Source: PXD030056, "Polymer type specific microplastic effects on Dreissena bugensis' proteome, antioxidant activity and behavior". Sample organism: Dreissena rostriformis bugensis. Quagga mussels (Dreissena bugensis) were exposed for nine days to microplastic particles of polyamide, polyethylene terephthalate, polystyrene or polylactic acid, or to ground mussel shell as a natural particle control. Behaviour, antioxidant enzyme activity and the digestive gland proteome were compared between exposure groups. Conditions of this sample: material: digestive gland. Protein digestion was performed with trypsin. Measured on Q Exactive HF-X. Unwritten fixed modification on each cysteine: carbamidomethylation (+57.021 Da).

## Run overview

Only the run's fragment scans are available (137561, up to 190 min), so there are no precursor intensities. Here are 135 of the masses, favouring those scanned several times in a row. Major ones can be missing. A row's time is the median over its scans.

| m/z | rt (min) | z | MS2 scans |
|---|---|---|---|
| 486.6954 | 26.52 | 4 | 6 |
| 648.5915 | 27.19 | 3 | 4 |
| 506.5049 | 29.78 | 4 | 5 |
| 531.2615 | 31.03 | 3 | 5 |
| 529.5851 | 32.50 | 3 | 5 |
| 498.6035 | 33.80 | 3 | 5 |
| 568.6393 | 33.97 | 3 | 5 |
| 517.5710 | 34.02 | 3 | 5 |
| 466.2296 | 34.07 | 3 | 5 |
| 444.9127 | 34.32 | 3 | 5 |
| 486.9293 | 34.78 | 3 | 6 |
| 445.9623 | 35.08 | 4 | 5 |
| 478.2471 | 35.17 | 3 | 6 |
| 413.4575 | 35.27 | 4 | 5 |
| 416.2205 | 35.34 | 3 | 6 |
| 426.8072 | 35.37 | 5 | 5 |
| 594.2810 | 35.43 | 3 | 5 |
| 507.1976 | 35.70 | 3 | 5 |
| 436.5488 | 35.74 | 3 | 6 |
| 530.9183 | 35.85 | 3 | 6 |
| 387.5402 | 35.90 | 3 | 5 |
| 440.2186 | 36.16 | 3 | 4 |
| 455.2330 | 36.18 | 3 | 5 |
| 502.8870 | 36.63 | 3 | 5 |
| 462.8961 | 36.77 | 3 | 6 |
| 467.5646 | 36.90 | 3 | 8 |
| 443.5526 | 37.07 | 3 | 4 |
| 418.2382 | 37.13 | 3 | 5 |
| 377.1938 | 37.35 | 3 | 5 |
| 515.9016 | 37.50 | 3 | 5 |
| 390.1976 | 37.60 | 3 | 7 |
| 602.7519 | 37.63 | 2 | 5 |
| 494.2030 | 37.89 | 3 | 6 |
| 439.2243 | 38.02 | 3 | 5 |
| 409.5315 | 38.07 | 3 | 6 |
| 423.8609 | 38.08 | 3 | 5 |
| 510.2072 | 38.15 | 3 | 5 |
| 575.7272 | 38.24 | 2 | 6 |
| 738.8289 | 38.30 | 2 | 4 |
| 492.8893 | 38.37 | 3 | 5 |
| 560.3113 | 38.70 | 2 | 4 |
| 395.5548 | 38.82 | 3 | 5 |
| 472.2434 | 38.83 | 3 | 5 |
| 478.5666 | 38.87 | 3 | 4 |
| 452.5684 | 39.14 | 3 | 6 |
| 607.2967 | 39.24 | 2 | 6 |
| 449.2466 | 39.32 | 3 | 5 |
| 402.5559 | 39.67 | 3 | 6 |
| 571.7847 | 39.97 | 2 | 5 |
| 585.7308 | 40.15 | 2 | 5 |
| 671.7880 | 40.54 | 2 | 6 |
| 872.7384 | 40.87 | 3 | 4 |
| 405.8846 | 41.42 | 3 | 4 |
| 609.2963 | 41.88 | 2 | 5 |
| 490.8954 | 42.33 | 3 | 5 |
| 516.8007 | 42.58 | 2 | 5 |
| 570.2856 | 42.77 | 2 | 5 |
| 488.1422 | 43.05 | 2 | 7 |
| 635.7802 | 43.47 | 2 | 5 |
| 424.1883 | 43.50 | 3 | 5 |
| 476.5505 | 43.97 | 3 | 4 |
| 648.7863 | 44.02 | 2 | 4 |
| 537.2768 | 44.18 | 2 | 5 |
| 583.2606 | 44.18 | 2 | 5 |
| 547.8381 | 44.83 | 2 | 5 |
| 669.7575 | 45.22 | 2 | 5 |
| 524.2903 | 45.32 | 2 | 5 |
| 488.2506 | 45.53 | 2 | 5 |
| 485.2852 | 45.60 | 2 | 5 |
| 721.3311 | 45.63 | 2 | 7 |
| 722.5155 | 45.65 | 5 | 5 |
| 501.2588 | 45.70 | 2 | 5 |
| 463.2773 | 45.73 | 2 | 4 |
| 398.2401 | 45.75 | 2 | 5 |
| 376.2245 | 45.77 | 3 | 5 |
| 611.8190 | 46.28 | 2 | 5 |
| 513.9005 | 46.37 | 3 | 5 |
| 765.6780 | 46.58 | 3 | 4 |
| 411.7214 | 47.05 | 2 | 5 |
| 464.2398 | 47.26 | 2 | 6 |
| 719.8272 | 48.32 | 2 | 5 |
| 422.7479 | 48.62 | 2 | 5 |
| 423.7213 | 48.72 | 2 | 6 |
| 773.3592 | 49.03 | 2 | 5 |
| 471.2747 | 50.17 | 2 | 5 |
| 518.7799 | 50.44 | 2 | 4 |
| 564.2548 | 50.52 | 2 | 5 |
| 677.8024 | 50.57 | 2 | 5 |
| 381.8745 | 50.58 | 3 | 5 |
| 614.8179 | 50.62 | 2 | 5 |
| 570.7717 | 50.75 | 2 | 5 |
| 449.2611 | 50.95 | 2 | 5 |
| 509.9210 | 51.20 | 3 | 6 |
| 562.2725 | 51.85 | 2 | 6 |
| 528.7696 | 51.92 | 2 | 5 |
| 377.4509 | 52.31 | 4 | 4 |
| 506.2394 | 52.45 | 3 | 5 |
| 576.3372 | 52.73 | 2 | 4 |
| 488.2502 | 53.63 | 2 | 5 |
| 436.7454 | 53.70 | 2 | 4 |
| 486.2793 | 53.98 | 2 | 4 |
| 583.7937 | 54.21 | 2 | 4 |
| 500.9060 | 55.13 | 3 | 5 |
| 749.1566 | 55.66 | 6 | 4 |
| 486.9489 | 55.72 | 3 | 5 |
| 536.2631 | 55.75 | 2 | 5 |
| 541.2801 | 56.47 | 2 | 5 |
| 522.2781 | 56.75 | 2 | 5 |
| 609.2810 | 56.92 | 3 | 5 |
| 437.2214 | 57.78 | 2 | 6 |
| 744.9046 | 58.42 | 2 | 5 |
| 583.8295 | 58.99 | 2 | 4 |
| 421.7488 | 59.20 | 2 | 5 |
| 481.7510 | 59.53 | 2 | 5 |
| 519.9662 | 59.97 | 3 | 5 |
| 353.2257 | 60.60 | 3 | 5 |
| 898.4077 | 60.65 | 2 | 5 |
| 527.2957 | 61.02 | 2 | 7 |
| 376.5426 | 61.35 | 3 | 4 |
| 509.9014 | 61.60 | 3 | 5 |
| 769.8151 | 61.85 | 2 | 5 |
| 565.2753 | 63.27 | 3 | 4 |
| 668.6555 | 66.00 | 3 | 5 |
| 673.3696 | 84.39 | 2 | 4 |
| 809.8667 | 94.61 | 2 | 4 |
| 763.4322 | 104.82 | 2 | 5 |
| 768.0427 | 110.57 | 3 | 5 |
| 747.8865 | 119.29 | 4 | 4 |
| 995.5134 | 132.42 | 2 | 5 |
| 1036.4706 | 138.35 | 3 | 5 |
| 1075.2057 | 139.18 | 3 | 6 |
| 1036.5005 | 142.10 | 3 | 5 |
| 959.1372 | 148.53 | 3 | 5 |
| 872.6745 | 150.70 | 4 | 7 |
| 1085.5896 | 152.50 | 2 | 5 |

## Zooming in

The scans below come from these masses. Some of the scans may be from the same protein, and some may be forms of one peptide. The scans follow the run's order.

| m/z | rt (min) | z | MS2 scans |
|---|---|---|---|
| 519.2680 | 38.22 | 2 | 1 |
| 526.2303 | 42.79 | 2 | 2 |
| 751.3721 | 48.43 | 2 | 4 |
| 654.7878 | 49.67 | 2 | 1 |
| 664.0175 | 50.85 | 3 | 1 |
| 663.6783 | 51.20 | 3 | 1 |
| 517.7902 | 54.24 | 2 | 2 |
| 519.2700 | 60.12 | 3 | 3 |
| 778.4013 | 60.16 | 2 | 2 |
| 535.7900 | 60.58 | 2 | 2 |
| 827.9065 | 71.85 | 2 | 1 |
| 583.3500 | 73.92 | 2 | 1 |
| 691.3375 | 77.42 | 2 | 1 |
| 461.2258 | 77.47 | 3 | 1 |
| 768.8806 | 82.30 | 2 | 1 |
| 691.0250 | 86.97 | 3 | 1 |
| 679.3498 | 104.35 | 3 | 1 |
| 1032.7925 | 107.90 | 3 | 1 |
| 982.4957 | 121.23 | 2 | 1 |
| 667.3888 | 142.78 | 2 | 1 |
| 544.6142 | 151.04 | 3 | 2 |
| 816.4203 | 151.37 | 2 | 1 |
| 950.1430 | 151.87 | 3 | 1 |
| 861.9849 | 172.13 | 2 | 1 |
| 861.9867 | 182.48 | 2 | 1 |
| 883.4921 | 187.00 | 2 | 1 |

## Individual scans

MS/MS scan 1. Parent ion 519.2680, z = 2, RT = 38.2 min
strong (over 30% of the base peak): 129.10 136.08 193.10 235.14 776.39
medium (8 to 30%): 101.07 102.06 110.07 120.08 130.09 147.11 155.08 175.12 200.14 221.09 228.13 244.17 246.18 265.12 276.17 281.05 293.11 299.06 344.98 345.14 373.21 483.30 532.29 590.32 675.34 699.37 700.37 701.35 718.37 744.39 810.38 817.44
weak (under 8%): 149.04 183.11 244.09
Peaks accounted for: 136.08 -> immonium Y; 193.10 -> a2+; 129.10 -> y1-H2O+; 221.09 -> b2+; 147.11 -> y1+; 590.32 -> y5+; 701.35 -> y6-NH3+; 718.37 -> y6+; 817.44 -> y7+; 700.37 -> y6-H2O+; 130.09 -> y1-NH3+; 246.18 -> y2+; 228.13 -> int VQ; 102.06 -> immonium E; 200.14 -> int VQ-CO; 101.07 -> immonium Q; 345.14 -> int TNE; 244.09 -> int NE
Top candidate: GYVQTNEVK
Reliability: 99%

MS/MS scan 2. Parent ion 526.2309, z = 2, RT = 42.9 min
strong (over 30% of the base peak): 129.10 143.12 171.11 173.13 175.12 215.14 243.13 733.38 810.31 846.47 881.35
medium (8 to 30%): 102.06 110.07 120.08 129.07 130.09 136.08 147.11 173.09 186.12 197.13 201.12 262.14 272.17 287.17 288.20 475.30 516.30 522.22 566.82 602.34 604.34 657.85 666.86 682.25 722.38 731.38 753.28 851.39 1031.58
Peaks accounted for: 143.12 -> a2+; 129.10 -> y1-H2O+; 881.35 -> y8+; 810.31 -> y7+; 171.11 -> b2+; 682.25 -> y5+; 102.06 -> immonium E; 147.11 -> y1+; 522.22 -> y4+; 262.14 -> y2+; 753.28 -> y6+; 130.09 -> y1-NH3+
Top candidate: GIAGACMEDK
Reliability: 99%

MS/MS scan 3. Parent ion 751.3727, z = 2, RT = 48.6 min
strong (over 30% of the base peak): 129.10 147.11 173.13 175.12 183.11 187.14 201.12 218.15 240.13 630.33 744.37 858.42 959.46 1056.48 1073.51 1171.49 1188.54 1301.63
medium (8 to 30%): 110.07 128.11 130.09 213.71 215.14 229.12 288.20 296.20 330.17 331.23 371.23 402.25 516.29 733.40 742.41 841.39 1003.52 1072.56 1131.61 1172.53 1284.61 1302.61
Peaks accounted for: none
Top candidate: no peptide assigned

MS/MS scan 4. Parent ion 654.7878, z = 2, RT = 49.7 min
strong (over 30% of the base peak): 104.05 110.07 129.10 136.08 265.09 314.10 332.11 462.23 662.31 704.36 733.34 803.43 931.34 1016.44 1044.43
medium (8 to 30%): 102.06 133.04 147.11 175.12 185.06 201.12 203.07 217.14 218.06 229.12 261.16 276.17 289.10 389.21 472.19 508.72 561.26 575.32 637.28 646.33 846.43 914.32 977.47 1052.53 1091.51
Peaks accounted for: 104.05 -> immonium M; 129.10 -> y1-H2O+; 733.34 -> y8+; 332.11 -> b3+; 662.31 -> y7+; 314.10 -> b3-H2O+; 846.43 -> y9+; 561.26 -> y6+; 147.11 -> y1+; 102.06 -> immonium E; 977.47 -> y10+; 261.16 -> y3+; 389.21 -> y4+; 203.07 -> b2+; 185.06 -> b2-H2O+
Top candidate: DSEMLATGDQGGK
Reliability: 99%

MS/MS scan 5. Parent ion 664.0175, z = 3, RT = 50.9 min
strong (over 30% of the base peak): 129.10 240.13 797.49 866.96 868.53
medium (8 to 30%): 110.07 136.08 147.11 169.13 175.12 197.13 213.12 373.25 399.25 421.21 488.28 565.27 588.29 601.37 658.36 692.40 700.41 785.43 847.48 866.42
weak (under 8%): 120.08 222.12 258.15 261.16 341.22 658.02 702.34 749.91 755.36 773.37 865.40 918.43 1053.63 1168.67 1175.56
Peaks accounted for: 129.10 -> y1-H2O+; 488.28 -> y8++; 147.11 -> y1+; 847.48 -> y7+; 120.08 -> immonium F; 261.16 -> y2+
Top candidate: AAVKEQEEEKFPTQLNK via the M+1 peak
Reliability: 90%

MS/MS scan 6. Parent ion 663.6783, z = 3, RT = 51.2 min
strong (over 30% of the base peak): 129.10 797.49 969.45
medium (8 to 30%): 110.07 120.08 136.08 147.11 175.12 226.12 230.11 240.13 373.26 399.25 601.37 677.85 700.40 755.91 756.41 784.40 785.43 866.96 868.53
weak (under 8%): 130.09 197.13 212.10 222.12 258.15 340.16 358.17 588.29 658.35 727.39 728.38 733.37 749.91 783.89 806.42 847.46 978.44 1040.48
Peaks accounted for: 129.10 -> y1-H2O+; 700.40 -> y6+; 120.08 -> immonium F; 147.11 -> y1+; 847.46 -> y7+; 130.09 -> y1-NH3+
Top candidate: AAVKEQEEEKFPTQLNK
Reliability: 60%
Close rivals: something unlisted [40%]

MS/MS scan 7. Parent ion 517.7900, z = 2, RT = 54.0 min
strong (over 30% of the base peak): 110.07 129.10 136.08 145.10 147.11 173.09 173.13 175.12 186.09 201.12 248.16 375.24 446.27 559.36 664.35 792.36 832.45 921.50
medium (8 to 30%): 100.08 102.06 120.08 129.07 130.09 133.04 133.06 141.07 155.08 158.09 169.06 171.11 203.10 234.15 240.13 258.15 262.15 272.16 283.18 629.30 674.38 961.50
Peaks accounted for: 129.10 -> y1-H2O+; 147.11 -> y1+; 664.35 -> y6+; 921.50 -> y9+; 130.09 -> y1-NH3+; 102.06 -> immonium E; 171.11 -> b2+; 234.15 -> y2+; 240.13 -> b3-H2O+; 258.15 -> b3+
Top candidate: LGSLTTVESK
Reliability: 99%
Probably mixed in: ANYNKESADLALSR (3+, m/z 517.93): 175.12 -> y1+; 186.09 -> b2+; 262.15 -> y2+; 375.24 -> y3+; 446.27 -> y4+; 559.36 -> y5+; 674.38 -> y6+; 832.45 -> y8+; 961.50 -> y9+

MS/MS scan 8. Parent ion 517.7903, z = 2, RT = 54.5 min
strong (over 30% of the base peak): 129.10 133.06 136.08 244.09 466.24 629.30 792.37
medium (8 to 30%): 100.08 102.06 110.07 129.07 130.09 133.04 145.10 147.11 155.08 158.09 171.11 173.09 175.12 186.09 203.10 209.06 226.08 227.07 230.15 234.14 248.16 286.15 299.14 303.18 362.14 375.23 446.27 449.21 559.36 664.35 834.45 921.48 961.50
Same precursor as scan 7 and at about the same time. Shared peaks include scan 7's b2+, y1+, y2+, y6+ and y9+.
Peaks accounted for: 129.10 -> y1-H2O+; 147.11 -> y1+; 664.35 -> y6+; 130.09 -> y1-NH3+; 102.06 -> immonium E; 921.48 -> y9+; 234.14 -> y2+; 171.11 -> b2+; 230.15 -> a3+
Top candidate: LGSLTTVESK
Reliability: 90%

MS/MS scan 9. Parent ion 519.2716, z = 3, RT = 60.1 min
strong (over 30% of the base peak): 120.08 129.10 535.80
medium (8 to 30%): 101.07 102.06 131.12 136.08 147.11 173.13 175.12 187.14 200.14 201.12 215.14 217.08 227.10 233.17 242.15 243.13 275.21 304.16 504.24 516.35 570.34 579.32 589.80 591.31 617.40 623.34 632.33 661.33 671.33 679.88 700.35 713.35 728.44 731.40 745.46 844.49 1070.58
Peaks accounted for: 535.80 -> y9++; 175.12 -> y1+; 632.33 -> y5+; 102.06 -> immonium E; 731.40 -> y6+; 101.07 -> immonium Q; 1070.58 -> y9+; 242.15 -> b2+; 304.16 -> y2+; 504.24 -> y4+; 713.35 -> y12-NH3++; 591.31 -> y10-H2O++; 844.49 -> y7+
Top candidate: LQDEPELVKAEER
Reliability: 99%
Probably mixed in: AKIEEELQTLQKK (3+, m/z 519.97): 147.11 -> y1+; 200.14 -> b2+; 275.21 -> y2+; 516.35 -> y4+; 617.40 -> y5+; 700.35 -> b6+; 745.46 -> y6+

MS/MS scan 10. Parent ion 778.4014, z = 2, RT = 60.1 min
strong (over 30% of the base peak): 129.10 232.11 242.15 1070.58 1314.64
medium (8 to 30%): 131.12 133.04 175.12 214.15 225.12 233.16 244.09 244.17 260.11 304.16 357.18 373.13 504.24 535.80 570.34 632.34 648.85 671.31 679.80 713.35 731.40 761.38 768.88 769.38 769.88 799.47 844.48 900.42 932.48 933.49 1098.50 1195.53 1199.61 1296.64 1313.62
The same neutral mass as scan 9, at another charge and at about the same time. Recurring here: that scan's y1+, y2+, y4+, y5+, y6+, y7+, y9+ and y9++.
Peaks accounted for: 1070.58 -> y9+; 1314.64 -> y11+; 242.15 -> b2+; 535.80 -> y9++; 357.18 -> b3+; 632.34 -> y5+; 175.12 -> y1+; 769.88 -> precursor-NH3++; 731.40 -> y6+; 304.16 -> y2+; 225.12 -> b2-NH3+; 713.35 -> y12-NH3++; 844.48 -> y7+; 1199.61 -> y10+; 504.24 -> y4+; 373.13 -> int QDE; 1296.64 -> y11-H2O+; 244.09 -> int QD; 214.15 -> a2+
Top candidate: LQDEPELVKAEER
Reliability: 99%

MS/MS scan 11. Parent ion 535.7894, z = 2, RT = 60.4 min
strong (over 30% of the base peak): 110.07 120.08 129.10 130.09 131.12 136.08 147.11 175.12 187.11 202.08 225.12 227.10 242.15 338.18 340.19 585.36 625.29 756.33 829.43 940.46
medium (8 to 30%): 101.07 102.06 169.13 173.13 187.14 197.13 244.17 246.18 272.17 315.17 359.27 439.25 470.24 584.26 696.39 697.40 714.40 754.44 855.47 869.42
Relative to scan 10, the neutral mass is about 485.22 Da lighter. The peaks in common include scan 10's b2+. Moved by the same mass: that scan's y5+ to 147.11 (y1+ here), y6+ to 246.18 (y2+ here), y7+ to 359.27 (y3+ here), y9+ to 585.36 (y5+ here), y10+ to 714.40 (y6+ here).
Peaks accounted for: 129.10 -> y1-H2O+; 829.43 -> y7+; 585.36 -> y5+; 147.11 -> y1+; 340.19 -> int PEL; 940.46 -> y8-NH3+; 242.15 -> b2+; 225.12 -> b2-NH3+; 130.09 -> y1-NH3+; 714.40 -> y6+; 470.24 -> y8-H2O++; 246.18 -> y2+; 101.07 -> immonium Q; 359.27 -> y3+; 439.25 -> int PELV; 696.39 -> y6-H2O+; 102.06 -> immonium E
Top candidate: LQDEPELVK
Reliability: 99%

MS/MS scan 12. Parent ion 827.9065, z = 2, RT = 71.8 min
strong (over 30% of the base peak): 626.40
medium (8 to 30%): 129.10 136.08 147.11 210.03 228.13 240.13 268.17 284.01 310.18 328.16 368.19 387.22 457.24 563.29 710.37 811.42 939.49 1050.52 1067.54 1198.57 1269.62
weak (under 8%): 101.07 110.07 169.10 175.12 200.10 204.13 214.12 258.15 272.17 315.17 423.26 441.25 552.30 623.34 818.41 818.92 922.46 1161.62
Peaks accounted for: 1198.57 -> y10+; 129.10 -> y1-H2O+; 310.18 -> y2+; 228.13 -> int VQ; 240.13 -> b3-H2O+; 1269.62 -> y11+; 1067.54 -> y9+; 1050.52 -> y9-NH3+; 811.42 -> y7+; 939.49 -> y8+; 710.37 -> y6+; 147.11 -> y1+; 136.08 -> immonium Y; 368.19 -> b4-H2O+; 457.24 -> b5+; 423.26 -> y3+; 552.30 -> y4+; 200.10 -> int QA; 315.17 -> int SVQ; 922.46 -> y8-NH3+; 101.07 -> immonium Q; 258.15 -> b3+; 623.34 -> y5+
Top candidate: ASVQAMQQTSAEIYK
Reliability: 99%

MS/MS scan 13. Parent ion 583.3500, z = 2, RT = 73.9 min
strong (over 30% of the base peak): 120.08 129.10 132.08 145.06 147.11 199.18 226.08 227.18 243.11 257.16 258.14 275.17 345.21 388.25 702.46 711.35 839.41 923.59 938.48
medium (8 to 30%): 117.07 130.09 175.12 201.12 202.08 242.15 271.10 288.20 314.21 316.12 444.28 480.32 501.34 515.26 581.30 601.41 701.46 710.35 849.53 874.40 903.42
Peaks accounted for: 345.21 -> y3+; 129.10 -> y1-H2O+; 147.11 -> y1+; 243.11 -> b2+; 226.08 -> b2-NH3+; 923.59 -> y9+; 444.28 -> y4+; 130.09 -> y1-NH3+
Top candidate: NQGPVIIVPTK
Reliability: 90%

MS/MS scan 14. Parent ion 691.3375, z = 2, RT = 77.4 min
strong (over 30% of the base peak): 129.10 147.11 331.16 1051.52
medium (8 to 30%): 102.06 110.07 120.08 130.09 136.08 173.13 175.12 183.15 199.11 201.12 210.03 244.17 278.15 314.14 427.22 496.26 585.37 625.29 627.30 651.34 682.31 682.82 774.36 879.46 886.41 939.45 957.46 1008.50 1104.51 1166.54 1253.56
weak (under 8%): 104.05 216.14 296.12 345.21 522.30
Peaks accounted for: 129.10 -> y1-H2O+; 1051.52 -> y9+; 147.11 -> y1+; 331.16 -> b3+; 120.08 -> immonium F; 130.09 -> y1-NH3+; 278.15 -> y2+; 496.26 -> y4+; 1253.56 -> y11+; 1104.51 -> b10+; 625.29 -> y5+; 682.82 -> precursor-NH3++; 957.46 -> b9+; 1166.54 -> y10+; 199.11 -> b2-NH3+; 886.41 -> b8+; 939.45 -> b9-H2O+; 314.14 -> b3-NH3+; 627.30 -> int PSEIEA; 102.06 -> immonium E; 427.22 -> int PSEI; 104.05 -> immonium M; 216.14 -> b2+
Top candidate: KSDPSEIEAFMK
Reliability: 99%

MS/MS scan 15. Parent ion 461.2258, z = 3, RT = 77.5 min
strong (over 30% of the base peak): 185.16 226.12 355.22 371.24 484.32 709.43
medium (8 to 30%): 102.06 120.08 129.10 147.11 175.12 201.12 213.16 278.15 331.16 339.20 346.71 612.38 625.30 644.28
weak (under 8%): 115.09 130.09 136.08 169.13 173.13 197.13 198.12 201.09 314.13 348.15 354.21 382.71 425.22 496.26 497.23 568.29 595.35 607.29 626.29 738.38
Same neutral mass as scan 14, at another charge and at about the same time. The peaks in common include scan 14's b3+, y1+, y2+, y4+ and y5+.
Peaks accounted for: 129.10 -> y1-H2O+; 120.08 -> immonium F; 644.28 -> b6+; 625.30 -> y5+; 147.11 -> y1+; 278.15 -> y2+; 331.16 -> b3+; 102.06 -> immonium E; 496.26 -> y4+; 130.09 -> y1-NH3+; 198.12 -> b2-H2O+; 738.38 -> y6+; 497.23 -> b5-H2O+; 425.22 -> y3+; 607.29 -> y5-H2O+; 314.13 -> b3-NH3+
Top candidate: KSDPSEIEAFMK
Reliability: 99%

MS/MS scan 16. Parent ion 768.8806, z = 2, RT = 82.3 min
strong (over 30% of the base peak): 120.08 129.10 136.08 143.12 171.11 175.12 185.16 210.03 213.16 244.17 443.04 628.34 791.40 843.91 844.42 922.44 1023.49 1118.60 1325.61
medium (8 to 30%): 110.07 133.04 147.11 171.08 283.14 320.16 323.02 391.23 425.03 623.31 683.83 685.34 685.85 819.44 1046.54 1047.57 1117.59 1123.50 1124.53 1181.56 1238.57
Against scan 2, the neutral mass is about 485.30 Da heavier. Shared peaks include that scan's b2+ and y1+. Moved by the same mass: that scan's y6+ to 1238.57 (y10+ here).
Peaks accounted for: 244.17 -> y2+; 143.12 -> a2+; 120.08 -> immonium F; 129.10 -> y1-H2O+; 171.11 -> b2+; 147.11 -> y1+; 1238.57 -> y10+; 133.04 -> immonium C(cam); 391.23 -> y3+; 683.83 -> y12++
Top candidate: GIAGACMEDKLFPK
Reliability: 90%

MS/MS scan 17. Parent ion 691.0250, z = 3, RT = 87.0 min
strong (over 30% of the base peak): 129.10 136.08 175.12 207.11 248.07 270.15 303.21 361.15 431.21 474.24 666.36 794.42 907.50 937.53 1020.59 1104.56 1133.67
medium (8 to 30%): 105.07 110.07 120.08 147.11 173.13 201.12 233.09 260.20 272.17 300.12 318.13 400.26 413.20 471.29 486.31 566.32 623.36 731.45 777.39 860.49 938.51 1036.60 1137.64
Peaks accounted for: 207.11 -> a2+; 175.12 -> y1+; 431.21 -> int TDIT; 937.53 -> y8+; 120.08 -> immonium F; 1137.64 -> y10+; 623.36 -> y5+; 110.07 -> immonium H; 272.17 -> y2+; 1036.60 -> y9+; 486.31 -> y4+
Top candidate: SFGGQAGTDITVNSIHTLPR
Reliability: 90%
Probably mixed in: SCLLLQFTDKR (2+, m/z 690.87): 248.07 -> b2+; 303.21 -> y2+; 361.15 -> b3+; 474.24 -> b4+; 666.36 -> y5+; 794.42 -> y6+; 907.50 -> y7+; 1020.59 -> y8+; 1133.67 -> y9+

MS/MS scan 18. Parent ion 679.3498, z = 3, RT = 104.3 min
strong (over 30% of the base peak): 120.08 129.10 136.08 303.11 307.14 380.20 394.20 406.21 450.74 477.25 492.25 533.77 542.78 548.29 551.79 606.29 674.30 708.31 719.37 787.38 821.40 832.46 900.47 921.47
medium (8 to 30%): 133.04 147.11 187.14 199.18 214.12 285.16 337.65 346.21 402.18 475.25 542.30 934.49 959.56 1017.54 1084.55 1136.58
Peaks accounted for: 307.14 -> y2+; 708.31 -> y6+; 821.40 -> y7+; 674.30 -> b6+; 394.20 -> b7++; 787.38 -> b7+; 542.78 -> b10-H2O++; 129.10 -> y1-H2O+; 548.29 -> y5+; 492.25 -> b9-H2O++; 450.74 -> b8++; 900.47 -> b8+; 406.21 -> y3+; 303.11 -> int CAA; 477.25 -> y4+; 551.79 -> b10++; 147.11 -> y1+; 337.65 -> b6++; 1136.58 -> y10+; 1084.55 -> b10-H2O+; 402.18 -> int CAAV; 934.49 -> y8+; 133.04 -> immonium C(cam)
Top candidate: IDGHNHLITTLLCAAVCK
Reliability: 99%
Probably mixed in: KVAFTGSTEVGQLIMEGAAK (3+, m/z 679.69): 346.21 -> y4+; 475.25 -> y5+; 606.29 -> y6+; 719.37 -> y7+; 832.46 -> y8+; 921.47 -> b9+; 1017.54 -> y10+

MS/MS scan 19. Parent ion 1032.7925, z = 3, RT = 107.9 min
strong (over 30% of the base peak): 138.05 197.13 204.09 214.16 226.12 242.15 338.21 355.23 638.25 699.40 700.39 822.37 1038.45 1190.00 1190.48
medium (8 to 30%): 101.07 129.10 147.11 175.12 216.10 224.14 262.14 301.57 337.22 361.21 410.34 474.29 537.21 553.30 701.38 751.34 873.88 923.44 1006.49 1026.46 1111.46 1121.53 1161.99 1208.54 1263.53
Peaks accounted for: 214.16 -> a2+; 1190.48 -> y20++; 242.15 -> b2+; 1190.00 -> b20-H2O++; 355.23 -> b3+; 338.21 -> b3-NH3+; 700.39 -> y6+; 129.10 -> y1-H2O+; 262.14 -> y2+; 224.14 -> b2-H2O+; 216.10 -> int SQ; 361.21 -> y3+; 553.30 -> b5-NH3+; 474.29 -> y4+; 101.07 -> a1+; 1111.46 -> y18++; 147.11 -> y1+; 1161.99 -> y19++; 337.22 -> b3-H2O+
Top candidate: QLLSQFGTDET[+27.9949]EAQCEHSFCPELVDK
Reliability: 20%
Close rivals: QLLSQFGTDETEAQCEHS[+27.9949]FCPELVDK [15%]; something unlisted [65%]
The peaks do not settle the modification site.

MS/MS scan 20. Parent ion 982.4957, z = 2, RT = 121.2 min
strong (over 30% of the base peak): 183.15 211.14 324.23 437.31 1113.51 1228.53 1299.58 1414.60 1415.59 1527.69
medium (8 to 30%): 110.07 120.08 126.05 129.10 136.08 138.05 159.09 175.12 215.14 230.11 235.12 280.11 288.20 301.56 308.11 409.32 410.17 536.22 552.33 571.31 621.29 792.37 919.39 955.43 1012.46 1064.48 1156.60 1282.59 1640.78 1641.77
Peaks accounted for: 324.23 -> b3+; 211.14 -> b2+; 183.15 -> a2+; 437.31 -> b4+; 1113.51 -> y10+; 1414.60 -> y13+; 1527.69 -> y14+; 1299.58 -> y12+; 1228.53 -> y11+; 136.08 -> immonium Y; 1012.46 -> y9+; 792.37 -> y7+; 409.32 -> a4+; 175.12 -> y1+; 1641.77 -> y15+ isotope; 120.08 -> immonium F; 955.43 -> y8+; 1640.78 -> y15+
Top candidate: IPILLDADTGYGNFNNAR
Reliability: 99%

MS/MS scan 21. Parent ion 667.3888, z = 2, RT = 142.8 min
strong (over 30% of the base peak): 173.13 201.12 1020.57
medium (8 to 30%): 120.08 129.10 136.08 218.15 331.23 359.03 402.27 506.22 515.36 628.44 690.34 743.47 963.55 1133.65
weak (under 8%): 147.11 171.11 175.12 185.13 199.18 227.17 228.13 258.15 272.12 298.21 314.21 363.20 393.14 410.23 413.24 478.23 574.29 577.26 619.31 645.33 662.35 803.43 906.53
Peaks accounted for: 173.13 -> a2+; 201.12 -> b2+; 1020.57 -> y10+; 402.27 -> y4+; 963.55 -> y9+; 136.08 -> immonium Y; 1133.65 -> y11+; 515.36 -> y5+; 743.47 -> y7+; 218.15 -> y2+; 129.10 -> y1-H2O+; 331.23 -> y3+; 628.44 -> y6+; 171.11 -> int LG; 147.11 -> y1+; 228.13 -> int LGG; 199.18 -> int LL-CO; 413.24 -> int DIIA; 298.21 -> int IIA; 393.14 -> int GGYD; 227.17 -> int LL; 185.13 -> int IA; 906.53 -> y8+; 314.21 -> b3+
Top candidate: SLLGGYDIIALAK
Reliability: 99%

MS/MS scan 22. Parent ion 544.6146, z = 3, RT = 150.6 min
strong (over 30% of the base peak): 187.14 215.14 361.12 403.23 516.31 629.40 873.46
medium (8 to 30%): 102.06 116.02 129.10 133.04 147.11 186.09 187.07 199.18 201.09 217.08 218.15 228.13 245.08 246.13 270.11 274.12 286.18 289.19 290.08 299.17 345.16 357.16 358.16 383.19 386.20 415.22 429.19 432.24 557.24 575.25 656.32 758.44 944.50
Peaks accounted for: none
Top candidate: unassigned

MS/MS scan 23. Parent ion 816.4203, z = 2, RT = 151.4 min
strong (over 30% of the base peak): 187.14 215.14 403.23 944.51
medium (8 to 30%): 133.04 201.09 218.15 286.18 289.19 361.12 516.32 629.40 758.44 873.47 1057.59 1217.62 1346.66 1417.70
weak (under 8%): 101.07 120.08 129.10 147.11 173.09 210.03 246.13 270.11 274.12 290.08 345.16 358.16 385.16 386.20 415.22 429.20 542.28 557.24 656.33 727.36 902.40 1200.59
Peaks accounted for: none
Top candidate: no confident match

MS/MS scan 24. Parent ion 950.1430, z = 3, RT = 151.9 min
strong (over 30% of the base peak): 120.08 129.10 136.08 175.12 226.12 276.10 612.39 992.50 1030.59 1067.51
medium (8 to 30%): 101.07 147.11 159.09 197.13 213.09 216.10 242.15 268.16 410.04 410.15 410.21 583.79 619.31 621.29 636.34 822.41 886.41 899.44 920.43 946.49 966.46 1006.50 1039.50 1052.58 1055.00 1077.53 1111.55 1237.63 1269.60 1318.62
Peaks accounted for: none
Top candidate: no confident match

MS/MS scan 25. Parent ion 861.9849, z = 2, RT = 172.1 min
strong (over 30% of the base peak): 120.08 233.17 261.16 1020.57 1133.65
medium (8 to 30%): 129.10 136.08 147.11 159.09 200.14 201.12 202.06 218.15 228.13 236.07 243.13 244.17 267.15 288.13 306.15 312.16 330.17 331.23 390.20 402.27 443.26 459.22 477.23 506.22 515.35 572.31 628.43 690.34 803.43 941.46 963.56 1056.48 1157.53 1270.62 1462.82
Relative to scan 21, the neutral mass is about 389.19 Da heavier. The peaks in common include scan 21's y2+, y3+, y4+, y5+, y6+, y9+, y10+ and y11+.
Peaks accounted for: 120.08 -> immonium F; 233.17 -> a2+; 1020.57 -> y10+; 261.16 -> b2+; 1133.65 -> y11+; 459.22 -> b4-H2O+; 228.13 -> int LGG; 477.23 -> b4+; 129.10 -> y1-H2O+; 963.56 -> y9+; 402.27 -> y4+; 515.35 -> y5+; 136.08 -> immonium Y; 572.31 -> b5-H2O+; 147.11 -> y1+; 390.20 -> b3+; 331.23 -> y3+; 218.15 -> y2+; 201.12 -> y2-NH3+; 200.14 -> y2-H2O+; 628.43 -> y6+; 1462.82 -> y14+; 243.13 -> int IE
Top candidate: FIESLLGGYDIIALAK
Reliability: 99%

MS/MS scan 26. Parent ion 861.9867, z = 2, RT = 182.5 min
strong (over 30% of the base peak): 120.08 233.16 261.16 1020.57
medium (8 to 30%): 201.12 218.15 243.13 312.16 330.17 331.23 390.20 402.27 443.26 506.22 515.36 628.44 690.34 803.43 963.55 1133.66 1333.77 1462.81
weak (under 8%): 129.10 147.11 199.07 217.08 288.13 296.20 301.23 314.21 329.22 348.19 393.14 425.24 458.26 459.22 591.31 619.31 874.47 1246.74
The same precursor as scan 25, but 10 min later. The peaks in common include scan 25's y3+, y4+, y5+, y6+, y9+, y10+, y11+ and y14+.
Peaks accounted for: 233.16 -> a2+; 1020.57 -> y10+; 261.16 -> b2+; 120.08 -> immonium F; 1133.66 -> y11+; 402.27 -> y4+; 312.16 -> int IES-H2O; 330.17 -> int IES; 515.36 -> y5+; 218.15 -> y2+; 1333.77 -> y13+; 963.55 -> y9+; 331.23 -> y3+; 243.13 -> int IE; 628.44 -> y6+; 1462.81 -> y14+; 201.12 -> y2-NH3+; 390.20 -> b3+; 147.11 -> y1+; 1246.74 -> y12+; 459.22 -> b4-H2O+; 393.14 -> int GGYD; 199.07 -> int ES-H2O; 314.21 -> y3-NH3+; 217.08 -> int ES; 129.10 -> y1-H2O+
Top candidate: FIESLLGGYDIIALAK
Reliability: 99%

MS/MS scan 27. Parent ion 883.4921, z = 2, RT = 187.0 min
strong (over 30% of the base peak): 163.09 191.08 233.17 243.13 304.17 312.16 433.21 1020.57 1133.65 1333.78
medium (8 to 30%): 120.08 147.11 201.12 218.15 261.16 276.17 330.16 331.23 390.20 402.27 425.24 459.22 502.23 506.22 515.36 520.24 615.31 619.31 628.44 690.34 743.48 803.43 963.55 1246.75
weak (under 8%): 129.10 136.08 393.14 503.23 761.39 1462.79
Compared with scan 26, this peptide measures about 43.01 Da heavier. Recurring here: that scan's y4+, y5+, y6+, y9+, y10+, y11+, y12+ and y13+. Shifted by that mass: that scan's b2+ to 304.17, b3+ to 433.21.
Peaks accounted for: 191.08 -> b1+; 304.17 -> b2+; 1020.57 -> y10+; 1133.65 -> y11+; 243.13 -> int IE; 433.21 -> b3+; 1333.78 -> y13+; 312.16 -> int IES-H2O; 163.09 -> a1+; 402.27 -> y4+; 120.08 -> immonium F; 330.16 -> int IES; 515.36 -> y5+; 502.23 -> b4-H2O+; 803.43 -> b7+; 963.55 -> y9+; 218.15 -> y2+; 331.23 -> y3+; 615.31 -> b5-H2O+; 520.24 -> b4+; 276.17 -> a2+; 743.48 -> y7+; 201.12 -> y2-NH3+; 1246.75 -> y12+; 628.44 -> y6+; 147.11 -> y1+; 393.14 -> int GGYD; 129.10 -> y1-H2O+; 136.08 -> immonium Y
Top candidate: [+43.0058]-FIESLLGGYDIIALAK
Reliability: 90%

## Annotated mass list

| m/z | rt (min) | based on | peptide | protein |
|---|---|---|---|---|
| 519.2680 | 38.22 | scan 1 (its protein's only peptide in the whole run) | GYVQTNEVK | EF-hand domain-containing protein (A0A9D4LK98) (rests on one peptide) |
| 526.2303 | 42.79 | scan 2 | GIAGACMEDK | phosphoenolpyruvate mutase (A0A9D4N7Y8) |
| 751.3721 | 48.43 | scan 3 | unassigned | - |
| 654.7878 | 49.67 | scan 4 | DSEMLATGDQGGK | WD40 repeat-containing protein SMU1 (A0A9D4C7F7) |
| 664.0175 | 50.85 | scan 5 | AAVKEQEEEKFPTQLNK via the M+1 peak | WD40 repeat-containing protein SMU1 (A0A9D4C7F7) |
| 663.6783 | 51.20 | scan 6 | AAVKEQEEEKFPTQLNK (uncertain) | WD40 repeat-containing protein SMU1 (A0A9D4C7F7), if the peptide is right |
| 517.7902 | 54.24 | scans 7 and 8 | LGSLTTVESK | phosphoenolpyruvate mutase (A0A9D4N7Y8) |
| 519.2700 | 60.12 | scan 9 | LQDEPELVKAEER | phosphoenolpyruvate mutase (A0A9D4N7Y8) |
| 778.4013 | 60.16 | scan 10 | LQDEPELVKAEER | phosphoenolpyruvate mutase (A0A9D4N7Y8) |
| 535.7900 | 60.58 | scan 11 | LQDEPELVK | phosphoenolpyruvate mutase (A0A9D4N7Y8) |
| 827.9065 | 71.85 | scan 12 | ASVQAMQQTSAEIYK | phosphoenolpyruvate mutase (A0A9D4N7Y8) |
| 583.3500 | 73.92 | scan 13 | NQGPVIIVPTK | phosphoenolpyruvate mutase (A0A9D4N7Y8) |
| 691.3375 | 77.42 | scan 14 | KSDPSEIEAFMK | phosphoenolpyruvate mutase (A0A9D4N7Y8) |
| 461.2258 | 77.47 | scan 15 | KSDPSEIEAFMK | phosphoenolpyruvate mutase (A0A9D4N7Y8) |
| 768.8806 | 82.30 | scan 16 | GIAGACMEDKLFPK | phosphoenolpyruvate mutase (A0A9D4N7Y8) |
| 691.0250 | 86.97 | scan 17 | SFGGQAGTDITVNSIHTLPR | WD40 repeat-containing protein SMU1 (A0A9D4C7F7) |
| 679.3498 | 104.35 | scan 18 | IDGHNHLITTLLCAAVCK | Uncharacterized protein (A0A9D4M7U3) |
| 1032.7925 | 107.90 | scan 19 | QLLSQFGTDET[+27.9949]EAQCEHSFCPELVDK (only a guess) | Uncharacterized protein (A0A9D4M7U3), if the peptide is right |
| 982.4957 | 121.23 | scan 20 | IPILLDADTGYGNFNNAR | phosphoenolpyruvate mutase (A0A9D4N7Y8) |
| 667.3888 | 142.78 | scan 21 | SLLGGYDIIALAK | Uncharacterized protein (A0A9D4M7U3) |
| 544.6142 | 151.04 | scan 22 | unassigned | - |
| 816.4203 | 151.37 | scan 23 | unassigned | - |
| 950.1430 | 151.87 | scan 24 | unassigned | - |
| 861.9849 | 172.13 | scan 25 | FIESLLGGYDIIALAK | Uncharacterized protein (A0A9D4M7U3) |
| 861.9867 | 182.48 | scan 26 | FIESLLGGYDIIALAK | Uncharacterized protein (A0A9D4M7U3) |
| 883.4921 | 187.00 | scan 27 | [+43.0058]-FIESLLGGYDIIALAK | Uncharacterized protein (A0A9D4M7U3) |

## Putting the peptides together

- Scans 2, 7, 8, 9, 10, 11, 12, 13, 14, 15, 16 and 20: 9 peptides of phosphoenolpyruvate mutase (DPMN_014775, A0A9D4N7Y8, Dreissena polymorpha). These scans cover residues 123-140, 150-163, 236-247, 251-261, 287-311 and 321-333 of its 338 residues.
- Scans 4, 5 and 17: 3 peptides of WD40 repeat-containing protein SMU1 (DPMN_061436, A0A9D4C7F7, Dreissena polymorpha). These scans cover residues 160-176, 244-256 and 358-377 of its 482 residues. Scan 6 may belong here too.
- Scans 18, 21, 25, 26 and 27: 3 peptides of Uncharacterized protein (DPMN_034613, A0A9D4M7U3, Dreissena polymorpha). These scans cover residues 24-39 and 66-83 of its 102 residues. Scan 19 may belong here too.